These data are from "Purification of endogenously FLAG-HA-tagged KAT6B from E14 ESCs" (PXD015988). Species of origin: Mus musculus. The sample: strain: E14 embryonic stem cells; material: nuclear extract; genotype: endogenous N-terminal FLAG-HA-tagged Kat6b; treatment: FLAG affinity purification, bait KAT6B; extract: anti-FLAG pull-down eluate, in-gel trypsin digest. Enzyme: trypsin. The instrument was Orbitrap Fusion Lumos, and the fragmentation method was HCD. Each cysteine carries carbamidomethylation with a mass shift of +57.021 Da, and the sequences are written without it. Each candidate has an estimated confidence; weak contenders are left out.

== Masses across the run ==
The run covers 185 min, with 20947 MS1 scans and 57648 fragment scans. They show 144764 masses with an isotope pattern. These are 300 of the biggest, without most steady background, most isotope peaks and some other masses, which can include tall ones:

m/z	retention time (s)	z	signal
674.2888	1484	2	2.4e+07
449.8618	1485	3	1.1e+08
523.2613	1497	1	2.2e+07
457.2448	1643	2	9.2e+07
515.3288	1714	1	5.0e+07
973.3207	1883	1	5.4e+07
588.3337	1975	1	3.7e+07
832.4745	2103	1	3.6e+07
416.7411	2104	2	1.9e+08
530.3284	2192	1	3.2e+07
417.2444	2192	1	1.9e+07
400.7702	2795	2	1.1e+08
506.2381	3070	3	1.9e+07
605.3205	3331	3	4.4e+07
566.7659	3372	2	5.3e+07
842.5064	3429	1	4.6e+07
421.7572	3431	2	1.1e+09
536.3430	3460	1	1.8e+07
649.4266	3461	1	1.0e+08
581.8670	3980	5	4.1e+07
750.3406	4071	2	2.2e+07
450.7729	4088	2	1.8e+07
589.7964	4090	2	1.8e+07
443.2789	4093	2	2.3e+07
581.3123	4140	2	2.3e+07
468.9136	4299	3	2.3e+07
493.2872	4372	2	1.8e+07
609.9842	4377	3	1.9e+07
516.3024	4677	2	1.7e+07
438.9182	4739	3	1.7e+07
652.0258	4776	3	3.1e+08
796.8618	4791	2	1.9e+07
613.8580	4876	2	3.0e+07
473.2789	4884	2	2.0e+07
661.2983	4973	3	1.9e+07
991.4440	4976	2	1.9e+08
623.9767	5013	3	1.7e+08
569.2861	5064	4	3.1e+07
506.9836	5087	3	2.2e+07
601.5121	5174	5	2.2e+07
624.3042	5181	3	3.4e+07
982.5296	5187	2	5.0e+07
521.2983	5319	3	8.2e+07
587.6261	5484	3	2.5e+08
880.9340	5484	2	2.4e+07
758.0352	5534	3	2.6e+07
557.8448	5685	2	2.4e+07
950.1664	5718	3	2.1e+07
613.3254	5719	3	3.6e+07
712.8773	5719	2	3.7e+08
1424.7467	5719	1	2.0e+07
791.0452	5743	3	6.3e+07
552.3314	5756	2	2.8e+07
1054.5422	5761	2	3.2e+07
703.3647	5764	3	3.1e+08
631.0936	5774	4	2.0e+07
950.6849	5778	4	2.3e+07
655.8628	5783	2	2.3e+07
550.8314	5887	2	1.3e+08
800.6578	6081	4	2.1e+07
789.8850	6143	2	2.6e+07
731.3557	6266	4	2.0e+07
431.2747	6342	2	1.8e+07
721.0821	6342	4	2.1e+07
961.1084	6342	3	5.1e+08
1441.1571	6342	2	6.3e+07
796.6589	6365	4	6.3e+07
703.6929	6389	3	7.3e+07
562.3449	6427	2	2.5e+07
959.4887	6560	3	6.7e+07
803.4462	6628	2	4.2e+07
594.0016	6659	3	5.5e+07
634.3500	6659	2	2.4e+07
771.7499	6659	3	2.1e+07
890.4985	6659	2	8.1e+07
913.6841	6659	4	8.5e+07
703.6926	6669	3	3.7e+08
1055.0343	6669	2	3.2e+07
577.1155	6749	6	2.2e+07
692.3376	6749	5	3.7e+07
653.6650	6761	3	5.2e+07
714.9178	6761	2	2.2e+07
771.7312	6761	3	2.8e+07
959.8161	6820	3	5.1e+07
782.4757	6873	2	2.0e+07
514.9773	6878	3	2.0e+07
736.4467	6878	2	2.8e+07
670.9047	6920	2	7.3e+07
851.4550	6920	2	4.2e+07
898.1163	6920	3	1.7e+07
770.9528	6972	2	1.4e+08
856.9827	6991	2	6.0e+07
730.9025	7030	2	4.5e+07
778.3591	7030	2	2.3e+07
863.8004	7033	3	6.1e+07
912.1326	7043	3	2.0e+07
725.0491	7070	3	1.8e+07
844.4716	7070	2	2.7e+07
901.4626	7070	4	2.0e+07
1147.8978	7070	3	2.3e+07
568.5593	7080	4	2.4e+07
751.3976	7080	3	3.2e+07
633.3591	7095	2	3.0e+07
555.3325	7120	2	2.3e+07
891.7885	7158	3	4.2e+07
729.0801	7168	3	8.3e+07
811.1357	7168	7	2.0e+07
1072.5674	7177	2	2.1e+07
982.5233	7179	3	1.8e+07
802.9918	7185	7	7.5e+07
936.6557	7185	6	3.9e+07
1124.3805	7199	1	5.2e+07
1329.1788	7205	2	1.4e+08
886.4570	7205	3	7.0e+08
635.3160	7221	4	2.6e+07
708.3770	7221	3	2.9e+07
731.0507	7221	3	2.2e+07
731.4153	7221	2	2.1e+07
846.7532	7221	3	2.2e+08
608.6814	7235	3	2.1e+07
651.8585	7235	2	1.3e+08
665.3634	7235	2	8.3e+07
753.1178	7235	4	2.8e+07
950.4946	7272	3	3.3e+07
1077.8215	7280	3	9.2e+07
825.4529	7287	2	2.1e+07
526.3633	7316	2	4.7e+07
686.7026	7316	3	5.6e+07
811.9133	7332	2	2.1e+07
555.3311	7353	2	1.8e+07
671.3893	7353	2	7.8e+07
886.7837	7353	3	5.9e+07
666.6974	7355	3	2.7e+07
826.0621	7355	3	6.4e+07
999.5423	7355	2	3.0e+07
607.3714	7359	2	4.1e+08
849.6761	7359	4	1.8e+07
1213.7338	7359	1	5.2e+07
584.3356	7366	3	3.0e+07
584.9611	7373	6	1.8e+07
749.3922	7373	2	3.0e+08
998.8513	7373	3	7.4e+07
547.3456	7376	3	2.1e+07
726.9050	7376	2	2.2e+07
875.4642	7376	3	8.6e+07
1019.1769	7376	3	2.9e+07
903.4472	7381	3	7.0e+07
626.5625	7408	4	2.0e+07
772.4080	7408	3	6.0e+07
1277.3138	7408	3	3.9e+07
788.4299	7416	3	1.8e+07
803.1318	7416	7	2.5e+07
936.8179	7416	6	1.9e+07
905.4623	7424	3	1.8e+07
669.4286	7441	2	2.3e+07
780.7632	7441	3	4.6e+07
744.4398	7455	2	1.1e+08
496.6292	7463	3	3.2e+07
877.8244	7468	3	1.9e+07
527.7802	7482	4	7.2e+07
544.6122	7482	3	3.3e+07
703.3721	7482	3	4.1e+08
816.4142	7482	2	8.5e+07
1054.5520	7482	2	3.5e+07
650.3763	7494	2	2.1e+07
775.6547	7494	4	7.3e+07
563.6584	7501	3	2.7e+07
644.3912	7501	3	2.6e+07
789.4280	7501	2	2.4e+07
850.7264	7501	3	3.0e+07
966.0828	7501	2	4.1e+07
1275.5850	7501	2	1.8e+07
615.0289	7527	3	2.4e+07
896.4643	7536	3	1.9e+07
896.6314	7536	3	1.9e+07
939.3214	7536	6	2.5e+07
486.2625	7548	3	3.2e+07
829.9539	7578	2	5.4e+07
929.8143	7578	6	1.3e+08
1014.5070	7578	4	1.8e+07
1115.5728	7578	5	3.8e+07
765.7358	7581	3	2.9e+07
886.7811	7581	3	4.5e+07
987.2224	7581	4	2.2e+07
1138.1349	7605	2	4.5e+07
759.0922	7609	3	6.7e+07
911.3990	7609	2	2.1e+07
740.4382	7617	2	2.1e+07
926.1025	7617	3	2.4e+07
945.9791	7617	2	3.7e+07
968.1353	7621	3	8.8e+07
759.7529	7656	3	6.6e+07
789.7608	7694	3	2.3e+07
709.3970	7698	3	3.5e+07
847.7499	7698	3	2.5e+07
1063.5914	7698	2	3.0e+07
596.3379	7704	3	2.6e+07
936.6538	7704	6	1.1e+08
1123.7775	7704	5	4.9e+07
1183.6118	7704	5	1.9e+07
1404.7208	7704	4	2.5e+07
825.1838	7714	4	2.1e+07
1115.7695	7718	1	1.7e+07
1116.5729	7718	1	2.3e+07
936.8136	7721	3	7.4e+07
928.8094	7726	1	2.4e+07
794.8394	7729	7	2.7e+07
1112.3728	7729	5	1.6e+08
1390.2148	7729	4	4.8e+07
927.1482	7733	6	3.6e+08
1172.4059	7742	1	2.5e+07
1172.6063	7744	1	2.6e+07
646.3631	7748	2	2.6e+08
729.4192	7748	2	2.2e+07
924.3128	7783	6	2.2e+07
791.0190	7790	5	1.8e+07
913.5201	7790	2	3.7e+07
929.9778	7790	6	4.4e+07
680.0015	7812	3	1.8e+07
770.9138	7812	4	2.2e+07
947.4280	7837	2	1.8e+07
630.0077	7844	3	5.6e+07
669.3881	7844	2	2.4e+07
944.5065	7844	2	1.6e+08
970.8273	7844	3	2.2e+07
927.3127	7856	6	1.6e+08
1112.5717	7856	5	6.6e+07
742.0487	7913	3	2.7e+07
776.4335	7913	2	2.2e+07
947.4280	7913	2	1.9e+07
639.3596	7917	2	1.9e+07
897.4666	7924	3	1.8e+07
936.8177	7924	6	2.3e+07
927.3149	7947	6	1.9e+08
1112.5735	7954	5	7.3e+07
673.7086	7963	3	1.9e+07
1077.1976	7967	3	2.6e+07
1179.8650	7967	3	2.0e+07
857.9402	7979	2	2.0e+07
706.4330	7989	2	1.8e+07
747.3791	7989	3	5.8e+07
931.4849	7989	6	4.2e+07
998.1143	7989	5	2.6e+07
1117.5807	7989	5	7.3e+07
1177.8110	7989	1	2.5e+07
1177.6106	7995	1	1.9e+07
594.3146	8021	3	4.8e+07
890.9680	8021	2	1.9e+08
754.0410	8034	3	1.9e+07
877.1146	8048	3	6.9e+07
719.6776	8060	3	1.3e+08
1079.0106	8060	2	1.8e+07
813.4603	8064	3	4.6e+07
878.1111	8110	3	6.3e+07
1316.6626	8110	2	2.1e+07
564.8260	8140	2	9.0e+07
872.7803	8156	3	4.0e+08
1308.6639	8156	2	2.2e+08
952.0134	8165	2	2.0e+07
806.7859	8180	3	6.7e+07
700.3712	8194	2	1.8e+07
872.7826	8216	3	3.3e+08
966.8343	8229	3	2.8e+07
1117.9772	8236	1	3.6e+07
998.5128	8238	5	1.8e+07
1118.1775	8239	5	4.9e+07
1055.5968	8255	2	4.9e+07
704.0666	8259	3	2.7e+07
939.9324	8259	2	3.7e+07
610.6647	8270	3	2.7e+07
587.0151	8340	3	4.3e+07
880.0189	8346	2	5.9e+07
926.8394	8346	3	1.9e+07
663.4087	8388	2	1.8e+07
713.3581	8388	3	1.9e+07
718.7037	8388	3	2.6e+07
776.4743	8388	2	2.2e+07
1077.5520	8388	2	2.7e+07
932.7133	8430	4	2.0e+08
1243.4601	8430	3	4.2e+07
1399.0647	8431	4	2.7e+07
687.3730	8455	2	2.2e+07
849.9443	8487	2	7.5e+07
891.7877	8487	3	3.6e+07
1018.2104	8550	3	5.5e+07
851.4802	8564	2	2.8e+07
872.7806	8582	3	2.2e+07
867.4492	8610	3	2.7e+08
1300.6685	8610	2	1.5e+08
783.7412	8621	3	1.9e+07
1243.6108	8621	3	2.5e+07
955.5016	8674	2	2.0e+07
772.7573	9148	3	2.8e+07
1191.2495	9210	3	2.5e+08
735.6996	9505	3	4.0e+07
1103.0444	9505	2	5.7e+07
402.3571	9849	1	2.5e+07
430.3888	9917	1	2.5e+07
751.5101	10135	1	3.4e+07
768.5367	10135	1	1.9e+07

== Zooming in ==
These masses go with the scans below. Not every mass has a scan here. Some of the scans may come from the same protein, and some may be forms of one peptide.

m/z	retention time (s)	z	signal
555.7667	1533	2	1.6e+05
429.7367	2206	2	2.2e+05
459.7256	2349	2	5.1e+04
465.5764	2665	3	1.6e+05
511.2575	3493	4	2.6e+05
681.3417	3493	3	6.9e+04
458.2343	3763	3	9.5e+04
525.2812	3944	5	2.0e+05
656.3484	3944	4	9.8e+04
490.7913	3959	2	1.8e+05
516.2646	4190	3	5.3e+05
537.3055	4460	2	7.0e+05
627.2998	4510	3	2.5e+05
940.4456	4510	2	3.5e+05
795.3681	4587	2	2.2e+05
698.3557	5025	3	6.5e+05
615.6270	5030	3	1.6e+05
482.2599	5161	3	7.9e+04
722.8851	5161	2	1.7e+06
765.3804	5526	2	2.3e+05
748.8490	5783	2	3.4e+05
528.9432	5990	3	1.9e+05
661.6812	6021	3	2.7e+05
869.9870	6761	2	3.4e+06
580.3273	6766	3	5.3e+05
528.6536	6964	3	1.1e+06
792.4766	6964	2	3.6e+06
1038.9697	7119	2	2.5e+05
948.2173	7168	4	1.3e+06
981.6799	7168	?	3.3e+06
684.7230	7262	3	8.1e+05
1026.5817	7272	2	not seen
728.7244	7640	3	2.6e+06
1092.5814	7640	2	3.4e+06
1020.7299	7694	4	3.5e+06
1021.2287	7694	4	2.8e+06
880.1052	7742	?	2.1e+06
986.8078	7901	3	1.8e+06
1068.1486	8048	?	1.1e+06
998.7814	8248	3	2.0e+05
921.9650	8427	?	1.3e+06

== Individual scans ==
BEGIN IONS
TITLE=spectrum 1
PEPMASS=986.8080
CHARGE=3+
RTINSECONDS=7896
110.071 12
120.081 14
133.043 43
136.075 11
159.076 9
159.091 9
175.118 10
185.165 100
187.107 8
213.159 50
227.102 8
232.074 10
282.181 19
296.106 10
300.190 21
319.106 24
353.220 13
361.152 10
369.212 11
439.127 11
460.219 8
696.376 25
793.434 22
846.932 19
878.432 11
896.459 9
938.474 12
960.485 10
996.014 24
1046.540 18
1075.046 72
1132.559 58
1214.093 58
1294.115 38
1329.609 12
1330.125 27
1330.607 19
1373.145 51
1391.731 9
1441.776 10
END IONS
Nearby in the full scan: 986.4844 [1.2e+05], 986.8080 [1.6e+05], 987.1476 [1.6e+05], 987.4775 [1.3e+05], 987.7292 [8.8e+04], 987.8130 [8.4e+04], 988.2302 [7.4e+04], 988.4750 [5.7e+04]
What each peak is:
- y1+, 175.118
- y5+, 696.376
- y6+, 793.434
- y11+, 1391.731
- y13++, 846.932
- y14++, 896.459
- y15++, 960.485
- y16++, 996.014
- y17++, 1046.540
- y18++, 1075.046
- y19++, 1132.559
- y20++, 1214.093
- y21++, 1294.115
- y22++, 1329.609
- y23++, 1373.145
- b2+, 213.159
- b3+, 300.190
- b3-H2O+, 282.181
- b4-H2O+, 353.220
- a2+, 185.165
- int(SA), 159.076
- int(VS), 187.107
- int(EP), 227.102
- int(AC), 232.074
- int(SAC), 319.106
- int(CYD), 439.127
- imm. F, 120.081
- imm. C(cam), 133.043
- imm. Y, 136.075
- imm. W, 159.091
Peptide candidates:
1. LVSACYDGTAQVWDALREEPLFNFR at M+1 (confidence 99%)

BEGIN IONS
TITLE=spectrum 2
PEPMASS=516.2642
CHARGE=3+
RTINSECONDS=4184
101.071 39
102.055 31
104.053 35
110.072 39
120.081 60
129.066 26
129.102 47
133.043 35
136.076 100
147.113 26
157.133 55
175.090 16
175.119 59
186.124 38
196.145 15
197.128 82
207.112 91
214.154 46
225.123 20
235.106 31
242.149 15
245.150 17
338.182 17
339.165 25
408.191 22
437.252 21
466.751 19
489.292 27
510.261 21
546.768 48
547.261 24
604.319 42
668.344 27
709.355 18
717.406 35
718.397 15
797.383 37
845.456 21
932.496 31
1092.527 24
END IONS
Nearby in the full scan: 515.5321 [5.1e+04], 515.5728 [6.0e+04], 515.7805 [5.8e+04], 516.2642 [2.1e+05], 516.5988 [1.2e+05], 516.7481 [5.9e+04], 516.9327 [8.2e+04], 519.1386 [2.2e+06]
What each peak is:
- y1+, 175.119
- y3+, 489.292
- y3++, 245.150
- y4+, 604.319
- y5+, 717.406
- y6+, 845.456
- y7+, 932.496
- y7++, 466.751
- y8+, 1092.527
- y8++, 546.768
- b2+, 242.149
- b2-NH3+, 225.123
- b3-H2O+, 338.182
- b3-NH3+, 339.165
- b4-H2O+, 437.252
- a1+, 101.071
- a2+, 214.154
- prec-H2O+++, 510.261
- imm. C(cam), 133.043
Peptide candidates:
1. QINVCSQLDWKR (confidence 99%)

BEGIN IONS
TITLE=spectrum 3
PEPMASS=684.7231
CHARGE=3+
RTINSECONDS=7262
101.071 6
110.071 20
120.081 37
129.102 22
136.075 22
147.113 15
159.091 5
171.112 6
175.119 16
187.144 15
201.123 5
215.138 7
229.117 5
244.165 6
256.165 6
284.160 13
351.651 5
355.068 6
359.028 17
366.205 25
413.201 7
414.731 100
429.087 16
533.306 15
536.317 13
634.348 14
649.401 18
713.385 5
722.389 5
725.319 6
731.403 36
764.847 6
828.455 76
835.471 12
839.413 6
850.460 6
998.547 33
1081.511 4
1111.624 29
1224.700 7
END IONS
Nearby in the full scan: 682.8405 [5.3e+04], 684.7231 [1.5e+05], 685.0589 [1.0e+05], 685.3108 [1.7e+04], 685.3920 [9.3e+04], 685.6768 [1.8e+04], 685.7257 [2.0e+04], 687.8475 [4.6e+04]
What each peak is:
- y1+, 175.119
- y5+, 533.306
- y6+, 634.348
- y7+, 731.403
- y7++, 366.205
- y8+, 828.455
- y8++, 414.731
- b2+, 215.138
- b5+, 536.317
- b6+, 649.401
- b7+, 835.471
- b8+, 998.547
- b9+, 1111.624
- b10+, 1224.700
- y7-H2O+, 713.385
- a2+, 187.144
- int(SI), 201.123
- imm. H, 110.071
- imm. Y, 136.075
- imm. W, 159.091
Peptide candidates:
1. TLAIHLWYLLPPTASISR (confidence 99%)

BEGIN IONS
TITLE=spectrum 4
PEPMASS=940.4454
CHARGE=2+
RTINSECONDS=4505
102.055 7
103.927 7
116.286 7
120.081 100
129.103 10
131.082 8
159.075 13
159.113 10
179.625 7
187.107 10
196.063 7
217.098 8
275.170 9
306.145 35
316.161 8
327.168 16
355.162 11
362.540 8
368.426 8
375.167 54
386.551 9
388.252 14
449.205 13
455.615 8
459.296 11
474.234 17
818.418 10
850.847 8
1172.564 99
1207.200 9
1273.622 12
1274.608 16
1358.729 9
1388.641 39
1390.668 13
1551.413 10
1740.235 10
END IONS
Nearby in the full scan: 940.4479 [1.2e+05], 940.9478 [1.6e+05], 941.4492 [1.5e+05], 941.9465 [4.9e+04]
What each peak is:
- y2+, 275.170
- y3+, 388.252
- y4+, 459.296
- y7+, 818.418
- y10+, 1172.564
- y11+, 1273.622
- y12+, 1388.641
- b2+, 159.075
- b3+, 306.145
- y1-H2O+, 129.103
- b4-H2O+, 375.167
- b5-H2O+, 474.234
- a2+, 131.082
- int(SV-CO), 159.113
- int(SV), 187.107
- int(PEQ), 355.162
- imm. E, 102.055
- imm. F, 120.081
Peptide candidates:
1. SAFSVDTPEQCQAALQK (confidence 99%)

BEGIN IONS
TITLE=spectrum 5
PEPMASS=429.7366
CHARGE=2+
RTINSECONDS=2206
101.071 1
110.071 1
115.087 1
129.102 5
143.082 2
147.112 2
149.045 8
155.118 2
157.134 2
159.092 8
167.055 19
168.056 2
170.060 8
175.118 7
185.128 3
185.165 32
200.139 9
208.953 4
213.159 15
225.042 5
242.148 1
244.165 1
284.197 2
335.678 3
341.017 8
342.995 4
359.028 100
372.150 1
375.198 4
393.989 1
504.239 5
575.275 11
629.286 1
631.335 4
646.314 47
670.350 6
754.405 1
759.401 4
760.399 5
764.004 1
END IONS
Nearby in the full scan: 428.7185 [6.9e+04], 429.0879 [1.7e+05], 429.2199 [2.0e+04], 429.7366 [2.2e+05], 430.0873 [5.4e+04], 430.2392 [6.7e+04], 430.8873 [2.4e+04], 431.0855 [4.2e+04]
What each peak is:
- y1+, 175.118
- y3+, 375.198
- y4+, 504.239
- y5+, 575.275
- y6+, 646.314
- y7+, 759.401
- b2+, 213.159
- b3+, 284.197
- y6-NH3+, 629.286
- a2+, 185.165
Peptide candidates:
1. VLAAEAER (confidence 99%)

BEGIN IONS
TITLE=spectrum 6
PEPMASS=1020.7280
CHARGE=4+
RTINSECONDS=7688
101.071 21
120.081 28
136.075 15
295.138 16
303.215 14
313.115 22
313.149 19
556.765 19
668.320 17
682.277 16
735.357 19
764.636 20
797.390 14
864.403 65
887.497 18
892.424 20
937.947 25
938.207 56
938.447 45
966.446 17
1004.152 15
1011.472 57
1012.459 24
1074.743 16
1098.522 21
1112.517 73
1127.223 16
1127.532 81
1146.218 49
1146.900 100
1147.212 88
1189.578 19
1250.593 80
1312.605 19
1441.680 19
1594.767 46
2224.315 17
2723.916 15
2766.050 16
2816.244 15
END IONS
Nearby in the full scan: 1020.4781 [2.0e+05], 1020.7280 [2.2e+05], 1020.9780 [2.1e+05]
What each peak is:
- y2+, 303.215
- y6+, 735.357
- y7+, 864.403
- y8+, 1011.472
- y9+, 1112.517
- y9++, 556.765
- y12+, 1441.680
- y25+++, 966.446
- y26+++, 1004.152
- y29+++, 1127.532
- y33+++, 1250.593
- b12+, 1312.605
- b3-H2O+, 313.115
- b7-H2O+, 682.277
- int(PSQ-H2O), 295.138
- int(PSQ), 313.149
- imm. Q, 101.071
- imm. F, 120.081
Peptide candidates:
1. ESNPSQGPSWLEEN[Deamidated]SRDQELAAVLESLTFEDTSEKR (confidence 30%)
2. ESNPSQGPSWLEENSRDQELAAVLESLTFEDTSEKR at M+1 (confidence 20%)
3. ESNPSQGPSWLEENSRDQ[Deamidated]ELAAVLESLTFEDTSEKR (confidence 20%)
4. ESNPSQGPSWLEENSR[Deamidated]DQELAAVLESLTFEDTSEKR (confidence 5%)

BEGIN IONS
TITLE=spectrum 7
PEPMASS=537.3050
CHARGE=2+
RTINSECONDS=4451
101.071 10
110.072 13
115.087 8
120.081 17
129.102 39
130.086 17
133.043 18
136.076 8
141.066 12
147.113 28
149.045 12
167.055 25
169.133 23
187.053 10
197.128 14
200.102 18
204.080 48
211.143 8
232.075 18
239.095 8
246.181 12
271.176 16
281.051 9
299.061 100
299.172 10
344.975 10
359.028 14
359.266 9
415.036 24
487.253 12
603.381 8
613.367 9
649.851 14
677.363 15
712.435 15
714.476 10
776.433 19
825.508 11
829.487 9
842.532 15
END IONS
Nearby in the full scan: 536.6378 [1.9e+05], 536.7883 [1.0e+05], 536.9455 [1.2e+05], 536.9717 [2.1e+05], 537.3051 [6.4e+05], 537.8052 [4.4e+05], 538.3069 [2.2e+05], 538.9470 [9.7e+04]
What each peak is:
- y1+, 147.113
- y2+, 246.181
- y3+, 359.266
- y6+, 714.476
- y7+, 842.532
- b2+, 232.075
- y1-H2O+, 129.102
- y1-NH3+, 130.086
- y7-NH3+, 825.508
- a1+, 133.043
- a2+, 204.080
- imm. Q, 101.071
Peptide candidates:
1. CAQELLLVK (confidence 99%)

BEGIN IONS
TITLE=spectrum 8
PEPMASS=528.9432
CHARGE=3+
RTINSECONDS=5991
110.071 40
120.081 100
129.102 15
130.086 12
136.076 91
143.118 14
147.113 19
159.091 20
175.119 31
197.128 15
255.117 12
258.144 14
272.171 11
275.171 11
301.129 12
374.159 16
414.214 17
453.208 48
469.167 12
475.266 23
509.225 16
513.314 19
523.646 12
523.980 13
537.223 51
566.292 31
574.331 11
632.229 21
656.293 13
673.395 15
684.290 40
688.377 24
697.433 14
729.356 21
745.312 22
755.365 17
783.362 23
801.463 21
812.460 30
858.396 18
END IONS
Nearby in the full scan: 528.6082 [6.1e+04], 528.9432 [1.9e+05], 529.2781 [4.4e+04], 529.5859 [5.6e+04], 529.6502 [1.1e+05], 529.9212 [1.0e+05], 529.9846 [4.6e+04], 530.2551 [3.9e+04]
What each peak is:
- y1+, 147.113
- y2+, 275.171
- y4+, 574.331
- y5+, 688.377
- y6+, 801.463
- b3+, 374.159
- b4+, 537.223
- b5+, 684.290
- b6+, 783.362
- y1-H2O+, 129.102
- y1-NH3+, 130.086
- y2-NH3+, 258.144
- a4+, 509.225
- a5+, 656.293
- a6+, 755.365
- int(NW), 301.129
- int(LNW), 414.214
- imm. F, 120.081
- imm. Y, 136.076
- imm. W, 159.091
Peptide candidates:
1. RGCYFVLNWLQK at M+1 (confidence 99%)

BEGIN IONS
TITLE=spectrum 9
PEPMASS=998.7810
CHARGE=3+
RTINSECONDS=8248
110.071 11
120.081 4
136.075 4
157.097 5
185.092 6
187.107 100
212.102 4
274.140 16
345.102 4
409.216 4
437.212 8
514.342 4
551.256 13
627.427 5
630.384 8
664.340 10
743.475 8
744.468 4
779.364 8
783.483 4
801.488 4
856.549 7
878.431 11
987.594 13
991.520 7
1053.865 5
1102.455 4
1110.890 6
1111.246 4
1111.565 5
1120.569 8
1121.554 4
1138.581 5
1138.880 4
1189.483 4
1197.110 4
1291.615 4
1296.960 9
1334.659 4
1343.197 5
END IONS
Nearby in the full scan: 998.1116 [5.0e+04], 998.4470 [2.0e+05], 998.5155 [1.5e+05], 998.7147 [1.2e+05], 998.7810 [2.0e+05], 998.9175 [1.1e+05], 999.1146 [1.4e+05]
What each peak is:
- y9+, 1102.455
- y10+, 1189.483
- imm. F, 120.081
- imm. Y, 136.075
Peptide candidates:
1. LLCVAWSPVDPECIYSGADDFCVYR at M+2 (confidence 55%)

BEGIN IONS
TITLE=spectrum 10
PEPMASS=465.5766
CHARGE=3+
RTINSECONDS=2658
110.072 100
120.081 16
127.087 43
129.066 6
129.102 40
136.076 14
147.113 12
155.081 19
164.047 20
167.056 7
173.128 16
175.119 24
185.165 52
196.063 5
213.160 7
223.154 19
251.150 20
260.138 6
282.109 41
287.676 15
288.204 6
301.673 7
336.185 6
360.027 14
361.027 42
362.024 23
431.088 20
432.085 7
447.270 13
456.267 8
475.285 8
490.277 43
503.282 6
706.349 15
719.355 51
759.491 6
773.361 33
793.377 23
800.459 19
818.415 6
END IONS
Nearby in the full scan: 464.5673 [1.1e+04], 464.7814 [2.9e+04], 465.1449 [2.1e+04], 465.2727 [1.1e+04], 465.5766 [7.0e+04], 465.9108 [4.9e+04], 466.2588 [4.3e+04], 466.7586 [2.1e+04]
What each peak is:
- y1+, 175.119
- y4+, 490.277
- y6+, 706.349
- y7+, 793.377
- b2+, 251.150
- b5++, 301.673
- b4-H2O+, 447.270
- b6-H2O++, 336.185
- a2+, 223.154
- imm. H, 110.072
- imm. F, 120.081
Peptide candidates:
1. HLLTHSSEPAFR (confidence 90%)

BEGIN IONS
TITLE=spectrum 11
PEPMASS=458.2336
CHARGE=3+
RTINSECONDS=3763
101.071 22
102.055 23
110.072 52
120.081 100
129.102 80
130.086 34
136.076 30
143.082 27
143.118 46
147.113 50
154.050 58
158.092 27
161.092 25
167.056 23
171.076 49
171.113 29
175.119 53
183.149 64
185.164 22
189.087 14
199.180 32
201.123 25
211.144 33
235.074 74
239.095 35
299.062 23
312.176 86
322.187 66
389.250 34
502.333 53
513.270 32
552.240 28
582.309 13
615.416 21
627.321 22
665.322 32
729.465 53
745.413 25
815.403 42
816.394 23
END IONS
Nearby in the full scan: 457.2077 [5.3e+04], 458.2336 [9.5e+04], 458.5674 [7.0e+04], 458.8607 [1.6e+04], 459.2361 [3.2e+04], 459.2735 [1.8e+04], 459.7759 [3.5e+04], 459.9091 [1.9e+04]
What each peak is:
- y1+, 175.119
- y2+, 312.176
- y5+, 627.321
- y7+, 815.403
- y9++, 513.270
- b2+, 235.074
- y1-NH3+, 158.092
- b2-CH4SO+, 171.076
- imm. H, 110.072
Peptide candidates:
1. SM[Oxidation]LPLSTSLDHR (confidence 99%)

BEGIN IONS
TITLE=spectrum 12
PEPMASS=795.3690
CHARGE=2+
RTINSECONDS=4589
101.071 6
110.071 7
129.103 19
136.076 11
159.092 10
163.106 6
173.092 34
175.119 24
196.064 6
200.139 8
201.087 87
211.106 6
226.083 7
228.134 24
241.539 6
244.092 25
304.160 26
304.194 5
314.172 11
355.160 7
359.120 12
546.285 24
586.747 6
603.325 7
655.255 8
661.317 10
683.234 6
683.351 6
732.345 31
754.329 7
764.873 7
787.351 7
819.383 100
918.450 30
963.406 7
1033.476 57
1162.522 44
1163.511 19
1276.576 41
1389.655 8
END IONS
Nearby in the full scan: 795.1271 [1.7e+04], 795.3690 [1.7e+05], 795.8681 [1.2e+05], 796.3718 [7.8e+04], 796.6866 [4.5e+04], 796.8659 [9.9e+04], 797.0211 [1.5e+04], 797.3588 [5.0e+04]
What each peak is:
- y1+, 175.119
- y2+, 304.160
- y4+, 546.285
- y5+, 661.317
- y6+, 732.345
- y7+, 819.383
- y8+, 918.450
- y9+, 1033.476
- y10+, 1162.522
- y11+, 1276.576
- y12+, 1389.655
- b2+, 201.087
- b3+, 314.172
- b6-NH3+, 655.255
- b7-NH3+, 754.329
- a2+, 173.092
- int(LN-CO), 200.139
- int(NE-H2O), 226.083
- int(LN), 228.134
- int(NE), 244.092
- int(NED), 359.120
Peptide candidates:
1. AELNEDVSADLEER (confidence 99%)

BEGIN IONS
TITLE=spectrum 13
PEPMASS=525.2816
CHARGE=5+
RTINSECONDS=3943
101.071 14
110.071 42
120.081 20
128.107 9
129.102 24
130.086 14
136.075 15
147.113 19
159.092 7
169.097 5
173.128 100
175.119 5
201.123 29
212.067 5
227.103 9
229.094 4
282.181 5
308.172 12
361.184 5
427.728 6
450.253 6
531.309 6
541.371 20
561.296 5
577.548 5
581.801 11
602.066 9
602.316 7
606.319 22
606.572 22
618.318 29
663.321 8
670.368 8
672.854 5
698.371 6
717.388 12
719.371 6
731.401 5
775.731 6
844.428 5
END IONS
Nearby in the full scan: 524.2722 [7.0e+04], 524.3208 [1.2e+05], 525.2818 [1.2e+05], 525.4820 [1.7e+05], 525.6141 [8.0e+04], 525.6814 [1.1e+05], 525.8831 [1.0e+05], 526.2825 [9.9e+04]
What each peak is:
- y1+, 147.113
- y5+, 531.309
- y6+, 717.388
- y7++, 427.728
- y12++, 670.368
- y18+++, 698.371
- b2+, 201.123
- y1-H2O+, 129.102
- y1-NH3+, 130.086
- b3-H2O+, 282.181
- a2+, 173.128
- imm. Q, 101.071
- imm. H, 110.071
- imm. W, 159.092
Peptide candidates:
1. TVVTEHTLHQHTISALHWSPTVK (confidence 90%)

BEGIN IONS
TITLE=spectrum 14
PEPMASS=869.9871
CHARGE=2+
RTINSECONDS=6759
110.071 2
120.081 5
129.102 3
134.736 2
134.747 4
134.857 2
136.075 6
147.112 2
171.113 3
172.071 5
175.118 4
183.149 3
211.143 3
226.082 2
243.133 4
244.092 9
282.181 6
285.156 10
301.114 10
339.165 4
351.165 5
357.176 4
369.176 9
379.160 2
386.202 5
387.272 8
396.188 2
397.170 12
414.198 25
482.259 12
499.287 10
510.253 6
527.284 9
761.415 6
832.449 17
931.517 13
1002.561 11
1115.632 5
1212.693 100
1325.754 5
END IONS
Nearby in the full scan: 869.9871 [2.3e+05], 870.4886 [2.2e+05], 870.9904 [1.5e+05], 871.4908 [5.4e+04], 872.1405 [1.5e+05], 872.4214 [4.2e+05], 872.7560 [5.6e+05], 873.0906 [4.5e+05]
What each peak is:
- y1+, 175.118
- y3+, 387.272
- y7+, 761.415
- y8+, 832.449
- y9+, 931.517
- y10+, 1002.561
- y11+, 1115.632
- y12+, 1212.693
- y13+, 1325.754
- b2+, 171.113
- b3+, 285.156
- b4+, 414.198
- b5+, 527.284
- b4-H2O+, 396.188
- b4-NH3+, 397.170
- b5-NH3+, 510.253
- a4+, 386.202
- a5+, 499.287
- int(GN), 172.071
- int(LP-CO), 183.149
- int(LP), 211.143
- int(NE-H2O), 226.082
- int(EL), 243.133
- int(NE), 244.092
- int(PLA), 282.181
- int(GNE), 301.114
- int(NEL-H2O), 339.165
- int(NEL), 357.176
Peptide candidates:
1. LGNELPLAVASTADLVR (confidence 99%)

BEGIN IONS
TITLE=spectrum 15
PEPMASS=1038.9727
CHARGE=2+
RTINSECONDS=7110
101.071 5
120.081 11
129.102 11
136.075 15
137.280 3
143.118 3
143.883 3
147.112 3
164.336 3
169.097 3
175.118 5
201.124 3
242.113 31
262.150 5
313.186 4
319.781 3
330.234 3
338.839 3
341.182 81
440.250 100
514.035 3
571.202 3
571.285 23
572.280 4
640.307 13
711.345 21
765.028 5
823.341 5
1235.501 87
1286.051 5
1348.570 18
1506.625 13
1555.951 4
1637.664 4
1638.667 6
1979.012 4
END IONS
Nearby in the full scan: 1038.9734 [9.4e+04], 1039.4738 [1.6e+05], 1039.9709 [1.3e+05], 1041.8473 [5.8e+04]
What each peak is:
- y1+, 175.118
- y2+, 262.150
- y7+, 823.341
- y11+, 1235.501
- y12+, 1348.570
- b2+, 242.113
- b3+, 341.182
- b4+, 440.250
- b5+, 571.285
- b6-H2O+, 640.307
- b7-H2O+, 711.345
- a3+, 313.186
- int(PA), 169.097
- imm. Q, 101.071
Peptide candidates:
1. [Acetyl]-AQVVMSALPAEDEESSESR (confidence 99%)

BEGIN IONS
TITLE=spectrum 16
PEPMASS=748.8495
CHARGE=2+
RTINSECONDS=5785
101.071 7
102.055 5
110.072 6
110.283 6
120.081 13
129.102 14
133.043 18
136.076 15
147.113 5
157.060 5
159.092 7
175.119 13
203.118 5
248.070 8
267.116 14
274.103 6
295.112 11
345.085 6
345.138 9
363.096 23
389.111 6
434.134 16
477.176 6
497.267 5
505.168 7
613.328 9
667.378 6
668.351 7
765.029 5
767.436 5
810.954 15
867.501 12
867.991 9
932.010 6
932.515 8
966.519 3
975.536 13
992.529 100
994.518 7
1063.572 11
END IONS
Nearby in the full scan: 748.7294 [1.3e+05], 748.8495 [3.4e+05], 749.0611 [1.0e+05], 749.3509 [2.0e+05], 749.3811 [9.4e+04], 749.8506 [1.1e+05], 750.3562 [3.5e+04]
What each peak is:
- y1+, 175.119
- y6+, 668.351
- y10+, 992.529
- y11+, 1063.572
- b2+, 248.070
- b3+, 363.096
- b4+, 434.134
- b5+, 505.168
- b3-H2O+, 345.085
- a1+, 133.043
- a5+, 477.176
- int(SDA), 274.103
- int(SDAA), 345.138
- imm. F, 120.081
Peptide candidates:
1. CSDAAPGGIFGFAAR (confidence 90%)

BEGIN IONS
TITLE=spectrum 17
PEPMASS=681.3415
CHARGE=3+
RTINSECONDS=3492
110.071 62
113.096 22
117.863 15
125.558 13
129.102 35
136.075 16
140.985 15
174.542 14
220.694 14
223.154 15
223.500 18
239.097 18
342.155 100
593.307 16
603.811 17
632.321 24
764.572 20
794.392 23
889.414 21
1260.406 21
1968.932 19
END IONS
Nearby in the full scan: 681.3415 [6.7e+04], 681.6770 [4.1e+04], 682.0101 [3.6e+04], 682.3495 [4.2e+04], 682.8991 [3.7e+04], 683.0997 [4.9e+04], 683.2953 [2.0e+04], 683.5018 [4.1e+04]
What each peak is:
- y5+, 632.321
- y7+, 889.414
- y14++, 794.392
- b3+, 342.155
- imm. H, 110.071
Peptide candidates:
1. FGHIPSKGETVQEICSPR (confidence 60%)

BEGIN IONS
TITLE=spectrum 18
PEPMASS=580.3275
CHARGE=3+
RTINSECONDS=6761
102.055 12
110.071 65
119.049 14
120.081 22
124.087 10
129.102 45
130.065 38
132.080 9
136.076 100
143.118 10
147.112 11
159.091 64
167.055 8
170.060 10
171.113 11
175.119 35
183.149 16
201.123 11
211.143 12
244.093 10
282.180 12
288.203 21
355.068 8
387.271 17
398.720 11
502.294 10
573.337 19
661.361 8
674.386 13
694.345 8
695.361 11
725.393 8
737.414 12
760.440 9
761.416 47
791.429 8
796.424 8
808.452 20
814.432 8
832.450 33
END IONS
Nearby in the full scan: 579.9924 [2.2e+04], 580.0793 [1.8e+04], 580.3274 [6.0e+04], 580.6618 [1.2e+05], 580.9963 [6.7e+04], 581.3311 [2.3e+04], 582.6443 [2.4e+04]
The same neutral mass as scan 14, at another charge and at about the same time. The peaks in common include scan 14's b2+, y1+, y3+, y7+ and y8+.
What each peak is:
- y1+, 175.119
- y3+, 387.271
- y4+, 502.294
- y5+, 573.337
- y6+, 674.386
- y7+, 761.416
- y8+, 832.450
- b2+, 171.113
- b7+, 737.414
- b8+, 808.452
- y8-H2O+, 814.432
- b8-NH3+, 791.429
- a2+, 143.118
- int(PLA), 282.180
- imm. E, 102.055
Peptide candidates:
1. LGNELPLAVASTADLVR (confidence 99%)

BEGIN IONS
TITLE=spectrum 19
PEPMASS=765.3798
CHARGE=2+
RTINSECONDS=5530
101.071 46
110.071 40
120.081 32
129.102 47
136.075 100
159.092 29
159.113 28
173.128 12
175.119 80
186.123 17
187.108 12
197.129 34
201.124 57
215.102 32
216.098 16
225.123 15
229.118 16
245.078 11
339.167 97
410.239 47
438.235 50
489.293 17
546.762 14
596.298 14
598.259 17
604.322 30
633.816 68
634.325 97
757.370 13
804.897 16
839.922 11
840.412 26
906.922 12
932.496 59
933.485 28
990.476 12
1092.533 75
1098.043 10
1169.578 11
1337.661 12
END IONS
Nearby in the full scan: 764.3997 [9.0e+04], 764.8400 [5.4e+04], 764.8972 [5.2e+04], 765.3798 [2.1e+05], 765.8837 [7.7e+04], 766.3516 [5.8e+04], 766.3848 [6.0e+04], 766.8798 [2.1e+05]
Compared with scan 2, the neutral mass is about 17.03 Da lighter. Shared peaks include that scan's y1+, y3+, y4+, y7+, y8+ and y8++. Shifted by that mass: that scan's b2+ to 225.123.
What each peak is:
- y1+, 175.119
- y3+, 489.293
- y4+, 604.322
- y7+, 932.496
- y8+, 1092.533
- y8++, 546.762
- y9++, 596.298
- b2+, 225.123
- b3+, 339.167
- b4+, 438.235
- b5+, 598.259
- a2+, 197.129
- a4+, 410.239
- imm. Q, 101.071
- imm. W, 159.092
Peptide candidates:
1. [Gln->pyro-Glu]-QINVCSQLDWKR (confidence 99%)

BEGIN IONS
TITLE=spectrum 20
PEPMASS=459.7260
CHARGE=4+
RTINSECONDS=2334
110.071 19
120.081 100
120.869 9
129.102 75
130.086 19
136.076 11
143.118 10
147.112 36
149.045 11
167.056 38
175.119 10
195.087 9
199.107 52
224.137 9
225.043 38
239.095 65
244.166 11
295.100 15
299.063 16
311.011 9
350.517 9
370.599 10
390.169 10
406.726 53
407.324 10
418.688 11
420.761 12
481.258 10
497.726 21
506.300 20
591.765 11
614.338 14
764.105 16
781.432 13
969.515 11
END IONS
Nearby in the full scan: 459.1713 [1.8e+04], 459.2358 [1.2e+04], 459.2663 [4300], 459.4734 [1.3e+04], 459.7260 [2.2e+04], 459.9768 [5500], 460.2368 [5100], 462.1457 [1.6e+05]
What each peak is:
- y1+, 175.119
- y7++, 418.688
- y9++, 497.726
- y11++, 591.765
- b4+, 506.300
- imm. H, 110.071
- imm. F, 120.081
- imm. Y, 136.076
Peptide candidates:
1. KYTLFSTSAEGHNHSR at M+1 (confidence 85%)

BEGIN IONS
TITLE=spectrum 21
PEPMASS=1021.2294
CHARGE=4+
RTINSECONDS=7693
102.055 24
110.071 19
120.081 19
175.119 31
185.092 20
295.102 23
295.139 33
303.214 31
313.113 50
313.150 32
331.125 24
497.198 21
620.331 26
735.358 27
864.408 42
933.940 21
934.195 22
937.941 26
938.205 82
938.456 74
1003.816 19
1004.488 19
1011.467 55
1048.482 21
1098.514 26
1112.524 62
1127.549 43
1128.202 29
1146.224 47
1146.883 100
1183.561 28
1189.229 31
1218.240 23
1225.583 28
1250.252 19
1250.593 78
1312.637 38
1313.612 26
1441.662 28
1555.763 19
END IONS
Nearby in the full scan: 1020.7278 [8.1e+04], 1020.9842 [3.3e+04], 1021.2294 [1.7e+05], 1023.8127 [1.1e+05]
What each peak is:
- y1+, 175.119
- y2+, 303.214
- y5+, 620.331
- y6+, 735.358
- y7+, 864.408
- y8+, 1011.467
- y9+, 1112.524
- y10+, 1225.583
- y11+, 1312.637
- y12+, 1441.662
- y29+++, 1127.549
- y31+++, 1189.229
- y32+++, 1218.240
- y33+++, 1250.593
- b3+, 331.125
- b11+, 1183.561
- b3-H2O+, 313.113
- b5-H2O+, 497.198
- a1+, 102.055
- int(PS), 185.092
- int(PSQ-H2O), 295.139
- int(PSQ), 313.150
- imm. F, 120.081
Peptide candidates:
1. ESNPSQGPSWLEEN[Deamidated]SRDQELAAVLESLTFEDTSEKR at M+2 (confidence 40%)
2. ESNPSQGPSWLEENSRDQELAAVLESLTFEDTSEKR at M+3 (confidence 25%)
3. ESNPSQ[Deamidated]GPSWLEENSRDQELAAVLESLTFEDTSEKR at M+2 (confidence 15%)
4. ESNPSQGPSWLEENSRDQ[Deamidated]ELAAVLESLTFEDTSEKR at M+2 (confidence 10%)
The 1 Da shift has two readings: isotope or deamidation.

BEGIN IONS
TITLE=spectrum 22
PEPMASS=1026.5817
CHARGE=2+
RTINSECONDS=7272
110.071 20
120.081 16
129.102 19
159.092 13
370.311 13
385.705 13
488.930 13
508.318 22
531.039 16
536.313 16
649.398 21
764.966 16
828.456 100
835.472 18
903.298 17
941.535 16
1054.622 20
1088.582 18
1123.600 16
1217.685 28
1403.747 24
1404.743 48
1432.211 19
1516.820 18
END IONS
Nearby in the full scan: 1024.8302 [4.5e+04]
The same neutral mass as scan 3, at another charge and at about the same time. Recurring here: scan 3's b5+, b6+, b7+ and y8+.
What each peak is:
- y8+, 828.456
- y9+, 941.535
- y10+, 1054.622
- y11+, 1217.685
- y12+, 1403.747
- y13+, 1516.820
- b5+, 536.313
- b6+, 649.398
- b7+, 835.472
- a5+, 508.318
- imm. H, 110.071
- imm. W, 159.092
Peptide candidates:
1. TLAIHLWYLLPPTASISR (confidence 90%)

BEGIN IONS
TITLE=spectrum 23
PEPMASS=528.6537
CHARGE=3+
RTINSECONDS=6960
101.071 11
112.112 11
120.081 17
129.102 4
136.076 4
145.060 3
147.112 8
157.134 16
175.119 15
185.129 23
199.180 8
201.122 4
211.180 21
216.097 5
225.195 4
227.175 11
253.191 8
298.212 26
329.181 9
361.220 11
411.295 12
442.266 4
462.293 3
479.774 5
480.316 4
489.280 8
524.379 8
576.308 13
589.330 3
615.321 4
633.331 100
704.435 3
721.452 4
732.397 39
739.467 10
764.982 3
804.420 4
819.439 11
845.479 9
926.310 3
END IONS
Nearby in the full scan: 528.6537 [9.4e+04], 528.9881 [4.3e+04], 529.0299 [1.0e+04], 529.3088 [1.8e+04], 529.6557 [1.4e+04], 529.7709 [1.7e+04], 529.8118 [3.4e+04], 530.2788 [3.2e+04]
What each peak is:
- y1+, 175.119
- y3+, 361.220
- y4+, 489.280
- y5+, 576.308
- y6+, 633.331
- y7+, 732.397
- y8+, 845.479
- b2+, 185.129
- b3+, 298.212
- b4+, 411.295
- b5+, 524.379
- b7+, 739.467
- y6-H2O+, 615.321
- b7-H2O+, 721.452
- a2+, 157.134
- int(GS), 145.060
- int(LL-CO), 199.180
- int(LS), 201.122
- int(SQ), 216.097
- int(LL), 227.175
- int(LSQ), 329.181
- int(LLSQ), 442.266
- imm. Q, 101.071
Peptide candidates:
1. LALLLSQLVGSQSVR (confidence 99%)

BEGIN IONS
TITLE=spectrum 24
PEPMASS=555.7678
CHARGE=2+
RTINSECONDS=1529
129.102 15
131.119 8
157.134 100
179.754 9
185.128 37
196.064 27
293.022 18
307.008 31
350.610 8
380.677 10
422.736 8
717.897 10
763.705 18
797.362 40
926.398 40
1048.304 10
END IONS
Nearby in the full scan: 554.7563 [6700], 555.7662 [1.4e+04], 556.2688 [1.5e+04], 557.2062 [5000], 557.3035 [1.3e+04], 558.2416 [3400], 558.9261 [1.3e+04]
What each peak is:
- y9+, 797.362
- y10+, 926.398
- b2+, 185.128
- y1-H2O+, 129.102
- a2+, 157.134
Peptide candidates:
1. AIEGSSSSSTGK (confidence 60%)

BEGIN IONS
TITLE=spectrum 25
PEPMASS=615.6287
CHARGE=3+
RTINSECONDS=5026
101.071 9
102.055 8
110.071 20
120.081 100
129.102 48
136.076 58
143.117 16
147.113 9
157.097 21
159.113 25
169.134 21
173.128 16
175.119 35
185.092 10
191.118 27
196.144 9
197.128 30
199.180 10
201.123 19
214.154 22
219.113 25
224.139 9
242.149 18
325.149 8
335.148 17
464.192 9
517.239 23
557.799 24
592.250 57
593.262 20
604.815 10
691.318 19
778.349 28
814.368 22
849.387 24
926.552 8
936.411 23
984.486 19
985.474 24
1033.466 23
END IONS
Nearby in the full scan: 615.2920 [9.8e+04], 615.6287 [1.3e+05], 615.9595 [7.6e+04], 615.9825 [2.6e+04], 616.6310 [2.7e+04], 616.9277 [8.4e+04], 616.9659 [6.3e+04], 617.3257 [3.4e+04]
What each peak is:
- y1+, 175.119
- y2+, 335.148
- y3+, 464.192
- y4+, 592.250
- y5+, 691.318
- y6+, 778.349
- y7+, 849.387
- y8+, 936.411
- y9+, 1033.466
- y9++, 517.239
- b2+, 219.113
- a2+, 191.118
- int(SP-CO), 157.097
- int(LS-CO), 173.128
- int(SP), 185.092
- int(LS), 201.123
- imm. Q, 101.071
- imm. E, 102.055
- imm. F, 120.081
Peptide candidates:
1. FASGTFLSPSASVQECR at M+1 (confidence 99%)

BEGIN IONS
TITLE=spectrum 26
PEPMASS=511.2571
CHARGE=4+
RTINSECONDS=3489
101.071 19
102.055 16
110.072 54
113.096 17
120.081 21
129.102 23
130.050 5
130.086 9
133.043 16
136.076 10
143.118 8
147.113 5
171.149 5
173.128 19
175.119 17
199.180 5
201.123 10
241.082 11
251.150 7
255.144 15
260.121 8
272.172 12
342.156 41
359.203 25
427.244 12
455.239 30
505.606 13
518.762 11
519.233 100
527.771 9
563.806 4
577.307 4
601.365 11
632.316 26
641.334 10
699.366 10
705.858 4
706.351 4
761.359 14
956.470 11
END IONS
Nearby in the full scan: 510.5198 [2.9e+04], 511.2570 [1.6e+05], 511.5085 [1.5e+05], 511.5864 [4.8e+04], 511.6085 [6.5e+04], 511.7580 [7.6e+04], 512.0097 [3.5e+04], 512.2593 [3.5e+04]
What each peak is:
- y1+, 175.119
- y2+, 272.172
- y3+, 359.203
- y4+, 519.233
- y4++, 260.121
- y5+, 632.316
- y6+, 761.359
- b3+, 342.156
- b4+, 455.239
- b10++, 527.771
- b11++, 577.307
- b12++, 641.334
- b13++, 705.858
- y2-NH3+, 255.144
- b10-H2O++, 518.762
- a4+, 427.244
- int(TV-CO), 173.128
- int(TV), 201.123
- int(HI), 251.150
- imm. Q, 101.071
- imm. E, 102.055
- imm. H, 110.072
- imm. F, 120.081
- imm. C(cam), 133.043
Peptide candidates:
1. FGHIPSKGETVQEICSPR (confidence 99%)

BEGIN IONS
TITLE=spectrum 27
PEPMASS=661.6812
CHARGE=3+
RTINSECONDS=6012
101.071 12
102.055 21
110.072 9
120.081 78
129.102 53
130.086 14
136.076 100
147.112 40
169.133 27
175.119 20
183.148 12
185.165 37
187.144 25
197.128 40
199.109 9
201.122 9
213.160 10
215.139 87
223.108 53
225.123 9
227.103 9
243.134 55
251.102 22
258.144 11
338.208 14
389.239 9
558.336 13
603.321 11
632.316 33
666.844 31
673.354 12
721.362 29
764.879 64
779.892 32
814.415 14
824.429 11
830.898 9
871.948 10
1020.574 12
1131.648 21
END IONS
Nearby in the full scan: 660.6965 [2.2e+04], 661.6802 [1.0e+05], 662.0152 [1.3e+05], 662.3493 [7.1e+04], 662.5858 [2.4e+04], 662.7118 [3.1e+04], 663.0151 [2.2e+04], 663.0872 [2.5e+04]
What each peak is:
- y1+, 147.112
- y3+, 389.239
- y8+, 1020.574
- y11++, 721.362
- y12++, 764.879
- y13++, 814.415
- b2+, 243.134
- y1-H2O+, 129.102
- y1-NH3+, 130.086
- y2-H2O+, 258.144
- b2-H2O+, 225.123
- b3-H2O+, 338.208
- a1+, 102.055
- a2+, 215.139
- int(LV-CO), 185.165
- int(LV), 213.160
- int(SY-CO), 223.108
- int(SY), 251.102
- imm. Q, 101.071
- imm. F, 120.081
- imm. Y, 136.076
Peptide candidates:
1. ELLVSYEEEQFKVLEK (confidence 90%)

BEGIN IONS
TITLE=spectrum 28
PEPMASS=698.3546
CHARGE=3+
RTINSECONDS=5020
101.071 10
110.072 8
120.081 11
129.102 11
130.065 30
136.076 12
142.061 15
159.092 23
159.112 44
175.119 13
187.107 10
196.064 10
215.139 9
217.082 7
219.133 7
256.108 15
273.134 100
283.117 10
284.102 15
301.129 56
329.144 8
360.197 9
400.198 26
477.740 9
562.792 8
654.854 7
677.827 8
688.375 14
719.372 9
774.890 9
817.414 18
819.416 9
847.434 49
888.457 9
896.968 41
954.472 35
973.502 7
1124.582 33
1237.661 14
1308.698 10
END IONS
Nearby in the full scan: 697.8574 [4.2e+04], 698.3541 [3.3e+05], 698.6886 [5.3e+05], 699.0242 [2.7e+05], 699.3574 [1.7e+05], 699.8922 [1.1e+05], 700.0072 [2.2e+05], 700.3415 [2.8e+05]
What each peak is:
- y1+, 175.119
- y3+, 360.197
- y6+, 688.375
- y7+, 817.414
- y8+, 954.472
- y8++, 477.740
- y10+, 1124.582
- y10++, 562.792
- y11+, 1237.661
- y12+, 1308.698
- y12++, 654.854
- y13++, 719.372
- y16++, 847.434
- y17++, 896.968
- b2+, 301.129
- b3+, 400.198
- y14-NH3++, 774.890
- y17-NH3++, 888.457
- b2-H2O+, 283.117
- b2-NH3+, 284.102
- a2+, 273.134
- int(ES), 217.082
- int(AQE), 329.144
- imm. Q, 101.071
- imm. H, 110.072
- imm. W, 159.092
Peptide candidates:
1. NWVGAQEALGLHESLQGQR (confidence 99%)

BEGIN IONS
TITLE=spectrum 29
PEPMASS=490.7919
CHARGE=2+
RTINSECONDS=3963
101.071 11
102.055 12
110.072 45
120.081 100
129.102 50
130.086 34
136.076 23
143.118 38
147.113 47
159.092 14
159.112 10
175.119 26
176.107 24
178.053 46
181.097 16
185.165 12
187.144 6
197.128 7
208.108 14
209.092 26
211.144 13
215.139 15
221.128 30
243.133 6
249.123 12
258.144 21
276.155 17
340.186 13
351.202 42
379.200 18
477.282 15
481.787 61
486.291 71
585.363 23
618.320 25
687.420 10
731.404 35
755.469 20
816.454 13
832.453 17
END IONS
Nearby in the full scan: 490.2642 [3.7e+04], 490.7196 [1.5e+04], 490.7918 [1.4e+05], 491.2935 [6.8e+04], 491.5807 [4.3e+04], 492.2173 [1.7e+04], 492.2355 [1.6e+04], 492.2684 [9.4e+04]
What each peak is:
- y1+, 147.113
- y2+, 276.155
- y4+, 486.291
- y5+, 585.363
- y7+, 755.469
- y1-H2O+, 129.102
- y1-NH3+, 130.086
- y2-H2O+, 258.144
- b2-H2O+, 208.108
- b2-NH3+, 209.092
- b4-NH3+, 379.200
- b5-H2O+, 477.282
- b7-H2O+, 687.420
- b8-H2O+, 816.454
- a1+, 101.071
- prec-H2O++, 481.787
- int(PLE), 340.186
- imm. E, 102.055
Peptide candidates:
1. QPGLVPLEK (confidence 99%)

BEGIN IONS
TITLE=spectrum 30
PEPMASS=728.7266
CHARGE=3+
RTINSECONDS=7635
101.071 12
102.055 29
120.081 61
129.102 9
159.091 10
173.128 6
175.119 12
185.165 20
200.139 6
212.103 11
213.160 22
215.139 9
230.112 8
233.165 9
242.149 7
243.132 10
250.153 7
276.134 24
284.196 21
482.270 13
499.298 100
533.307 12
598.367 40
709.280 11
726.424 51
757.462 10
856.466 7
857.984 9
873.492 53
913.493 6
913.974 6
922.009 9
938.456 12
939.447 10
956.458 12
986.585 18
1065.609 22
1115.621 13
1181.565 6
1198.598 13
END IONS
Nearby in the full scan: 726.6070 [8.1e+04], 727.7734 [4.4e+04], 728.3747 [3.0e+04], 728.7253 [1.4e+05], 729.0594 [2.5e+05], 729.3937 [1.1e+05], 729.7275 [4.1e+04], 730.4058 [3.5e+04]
What each peak is:
- y1+, 175.119
- y4+, 499.298
- y4++, 250.153
- y5+, 598.367
- y6+, 726.424
- y7+, 873.492
- y8+, 986.585
- y9+, 1115.621
- b2+, 213.160
- b3+, 284.196
- b10+, 956.458
- b12+, 1198.598
- y4-NH3+, 482.270
- y7-NH3+, 856.466
- b10-H2O+, 938.456
- b10-NH3+, 939.447
- b12-NH3+, 1181.565
- a2+, 185.165
- int(PN), 212.103
- int(IE-CO), 215.139
- int(ALG), 242.149
- int(IE), 243.132
- int(FQ), 276.134
- imm. Q, 101.071
- imm. E, 102.055
- imm. F, 120.081
Peptide candidates:
1. VLALGNEDGSIEIFQVPNLR (confidence 99%)

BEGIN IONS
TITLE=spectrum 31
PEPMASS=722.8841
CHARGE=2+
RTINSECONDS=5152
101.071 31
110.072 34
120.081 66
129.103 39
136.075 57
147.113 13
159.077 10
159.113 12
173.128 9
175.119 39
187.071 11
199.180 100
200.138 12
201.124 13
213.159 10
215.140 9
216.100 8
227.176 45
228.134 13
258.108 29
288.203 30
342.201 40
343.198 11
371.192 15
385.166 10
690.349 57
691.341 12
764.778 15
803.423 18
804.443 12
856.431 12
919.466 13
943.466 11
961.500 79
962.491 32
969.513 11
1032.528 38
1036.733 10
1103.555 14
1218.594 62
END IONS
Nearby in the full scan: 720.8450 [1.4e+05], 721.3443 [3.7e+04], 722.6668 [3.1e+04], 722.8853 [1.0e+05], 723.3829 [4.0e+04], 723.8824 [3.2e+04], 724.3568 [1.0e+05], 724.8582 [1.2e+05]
What each peak is:
- y1+, 175.119
- y2+, 288.203
- y6+, 690.349
- y7+, 803.423
- y9+, 961.500
- y10+, 1032.528
- y11+, 1103.555
- y12+, 1218.594
- b2+, 227.176
- b3+, 342.201
- a2+, 199.180
- int(GT), 159.077
- int(DA), 187.071
- int(TL), 215.140
- int(DAA), 258.108
- int(AGTL), 343.198
- int(IDAA), 371.192
Peptide candidates:
1. LIDAAGTLGTDELR (confidence 99%)

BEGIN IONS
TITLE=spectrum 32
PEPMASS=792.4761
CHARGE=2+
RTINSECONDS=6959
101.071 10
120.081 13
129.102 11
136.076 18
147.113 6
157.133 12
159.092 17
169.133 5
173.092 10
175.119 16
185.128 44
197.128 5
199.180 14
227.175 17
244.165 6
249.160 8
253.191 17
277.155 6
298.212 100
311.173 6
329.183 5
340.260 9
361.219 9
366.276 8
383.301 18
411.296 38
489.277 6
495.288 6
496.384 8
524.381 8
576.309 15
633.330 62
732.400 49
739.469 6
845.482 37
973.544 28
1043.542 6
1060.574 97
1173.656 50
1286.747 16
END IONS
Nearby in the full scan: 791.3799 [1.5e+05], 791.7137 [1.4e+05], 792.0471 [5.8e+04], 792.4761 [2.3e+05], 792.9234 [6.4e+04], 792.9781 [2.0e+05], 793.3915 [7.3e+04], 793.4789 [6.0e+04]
The same neutral mass as scan 23, at another charge and at about the same time. Recurring here: that scan's b7+, y1+, y3+, y4+, y5+, y6+, y7+ and y8+.
What each peak is:
- y1+, 175.119
- y3+, 361.219
- y4+, 489.277
- y5+, 576.309
- y6+, 633.330
- y7+, 732.400
- y8+, 845.482
- y9+, 973.544
- y10+, 1060.574
- y11+, 1173.656
- y12+, 1286.747
- b2+, 185.128
- b3+, 298.212
- b4+, 411.296
- b5+, 524.381
- b7+, 739.469
- y10-NH3+, 1043.542
- a2+, 157.133
- a4+, 383.301
- a5+, 496.384
- int(LL-CO), 199.180
- int(LL), 227.175
- int(LSQ-H2O), 311.173
- int(LSQ), 329.183
- int(LLL), 340.260
- imm. Q, 101.071
Peptide candidates:
1. LALLLSQLVGSQSVR (confidence 99%)

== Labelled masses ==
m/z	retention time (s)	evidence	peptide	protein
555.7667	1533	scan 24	AIEGSSSSSTGK (uncertain)	Las1l, if the peptide is right
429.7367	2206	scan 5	VLAAEAER	Gtf2i
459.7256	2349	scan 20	KYTLFSTSAEGHNHSR at M+1	Gemin5
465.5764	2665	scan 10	HLLTHSSEPAFR	Zscan10
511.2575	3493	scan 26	FGHIPSKGETVQEICSPR	Nup98
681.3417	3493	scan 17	FGHIPSKGETVQEICSPR (uncertain)	Nup98, if the peptide is right
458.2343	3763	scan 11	SM[Oxidation]LPLSTSLDHR	Gemin5
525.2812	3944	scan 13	TVVTEHTLHQHTISALHWSPTVK	Gemin5
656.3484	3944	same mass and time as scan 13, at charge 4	TVVTEHTLHQHTISALHWSPTVK	Gemin5
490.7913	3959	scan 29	QPGLVPLEK	Nup98
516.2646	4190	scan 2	QINVCSQLDWKR	Nup98
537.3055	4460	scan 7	CAQELLLVK	a variant or close relative of Gemin5
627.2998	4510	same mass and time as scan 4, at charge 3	SAFSVDTPEQCQAALQK	Gemin5
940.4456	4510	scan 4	SAFSVDTPEQCQAALQK	Gemin5
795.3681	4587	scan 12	AELNEDVSADLEER	Gemin5
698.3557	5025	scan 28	NWVGAQEALGLHESLQGQR	Gemin5
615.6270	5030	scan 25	FASGTFLSPSASVQECR at M+1	Nup98
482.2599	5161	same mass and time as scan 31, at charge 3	LIDAAGTLGTDELR	Las1l
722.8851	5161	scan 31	LIDAAGTLGTDELR	Las1l
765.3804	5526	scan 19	[Gln->pyro-Glu]-QINVCSQLDWKR	Nup98
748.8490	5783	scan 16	CSDAAPGGIFGFAAR	Gemin5
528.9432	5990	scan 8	RGCYFVLNWLQK at M+1	Las1l
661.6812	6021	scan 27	ELLVSYEEEQFKVLEK	Las1l
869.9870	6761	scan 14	LGNELPLAVASTADLVR	Las1l
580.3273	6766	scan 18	LGNELPLAVASTADLVR	Las1l
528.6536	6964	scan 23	LALLLSQLVGSQSVR	Nup98
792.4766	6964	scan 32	LALLLSQLVGSQSVR	Nup98
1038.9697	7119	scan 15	[Acetyl]-AQVVMSALPAEDEESSESR	Gtf2i
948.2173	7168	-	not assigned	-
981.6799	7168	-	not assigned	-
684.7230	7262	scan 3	TLAIHLWYLLPPTASISR	Nup98
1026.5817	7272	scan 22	TLAIHLWYLLPPTASISR	Nup98
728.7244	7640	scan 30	VLALGNEDGSIEIFQVPNLR	Gemin5
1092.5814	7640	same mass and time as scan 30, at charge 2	VLALGNEDGSIEIFQVPNLR	Gemin5
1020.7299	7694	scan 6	ESNPSQGPSWLEEN[Deamidated]SRDQELAAVLESLTFEDTSEKR (only a guess)	Zscan10, if the peptide is right
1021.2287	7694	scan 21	ESNPSQGPSWLEEN[Deamidated]SRDQELAAVLESLTFEDTSEKR at M+2 (uncertain)	Zscan10
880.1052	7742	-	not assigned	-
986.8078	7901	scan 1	LVSACYDGTAQVWDALREEPLFNFR at M+1	Gemin5
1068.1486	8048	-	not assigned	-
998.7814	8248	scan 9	LLCVAWSPVDPECIYSGADDFCVYR at M+2 (uncertain)	Gemin5, if the peptide is right
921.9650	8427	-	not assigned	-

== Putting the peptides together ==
- Scans 1, 4, 7, 11, 12, 13, 16, 20, 28 and 30: 10 peptides of Gem-associated protein 5 (Gemin5, Q8BX17) or of its close relatives. Scan 9 may belong here too.
- Scans 2, 3, 19, 22, 23, 25, 26, 29 and 32: 6 peptides of Nuclear pore complex protein Nup98-Nup96 (Nup98, Q6PFD9). These scans cover residues 1012-1029, 1052-1068, 1113-1121, 1357-1371 and 1414-1443 of its 1816 residues. Scan 17 may belong here too.
- Scans 5 and 15: 2 peptides of General transcription factor II-I (Gtf2i, Q9ESZ8). These scans cover residues 2-20 and 199-206 of its 998 residues.
- Scans 8, 14, 18, 27 and 31: 4 peptides of Ribosomal biogenesis protein LAS1L (Las1l, A2BE28). These scans cover residues 65-81, 84-97, 156-167 and 255-270 of its 776 residues. Scan 24 may belong here too.
- Scans 10 and 21: 2 peptides of Zinc finger and SCAN domain-containing protein 10 (Zscan10, Q3URR7). These scans cover residues 218-253 and 424-435 of its 782 residues. Scan 6 may belong here too.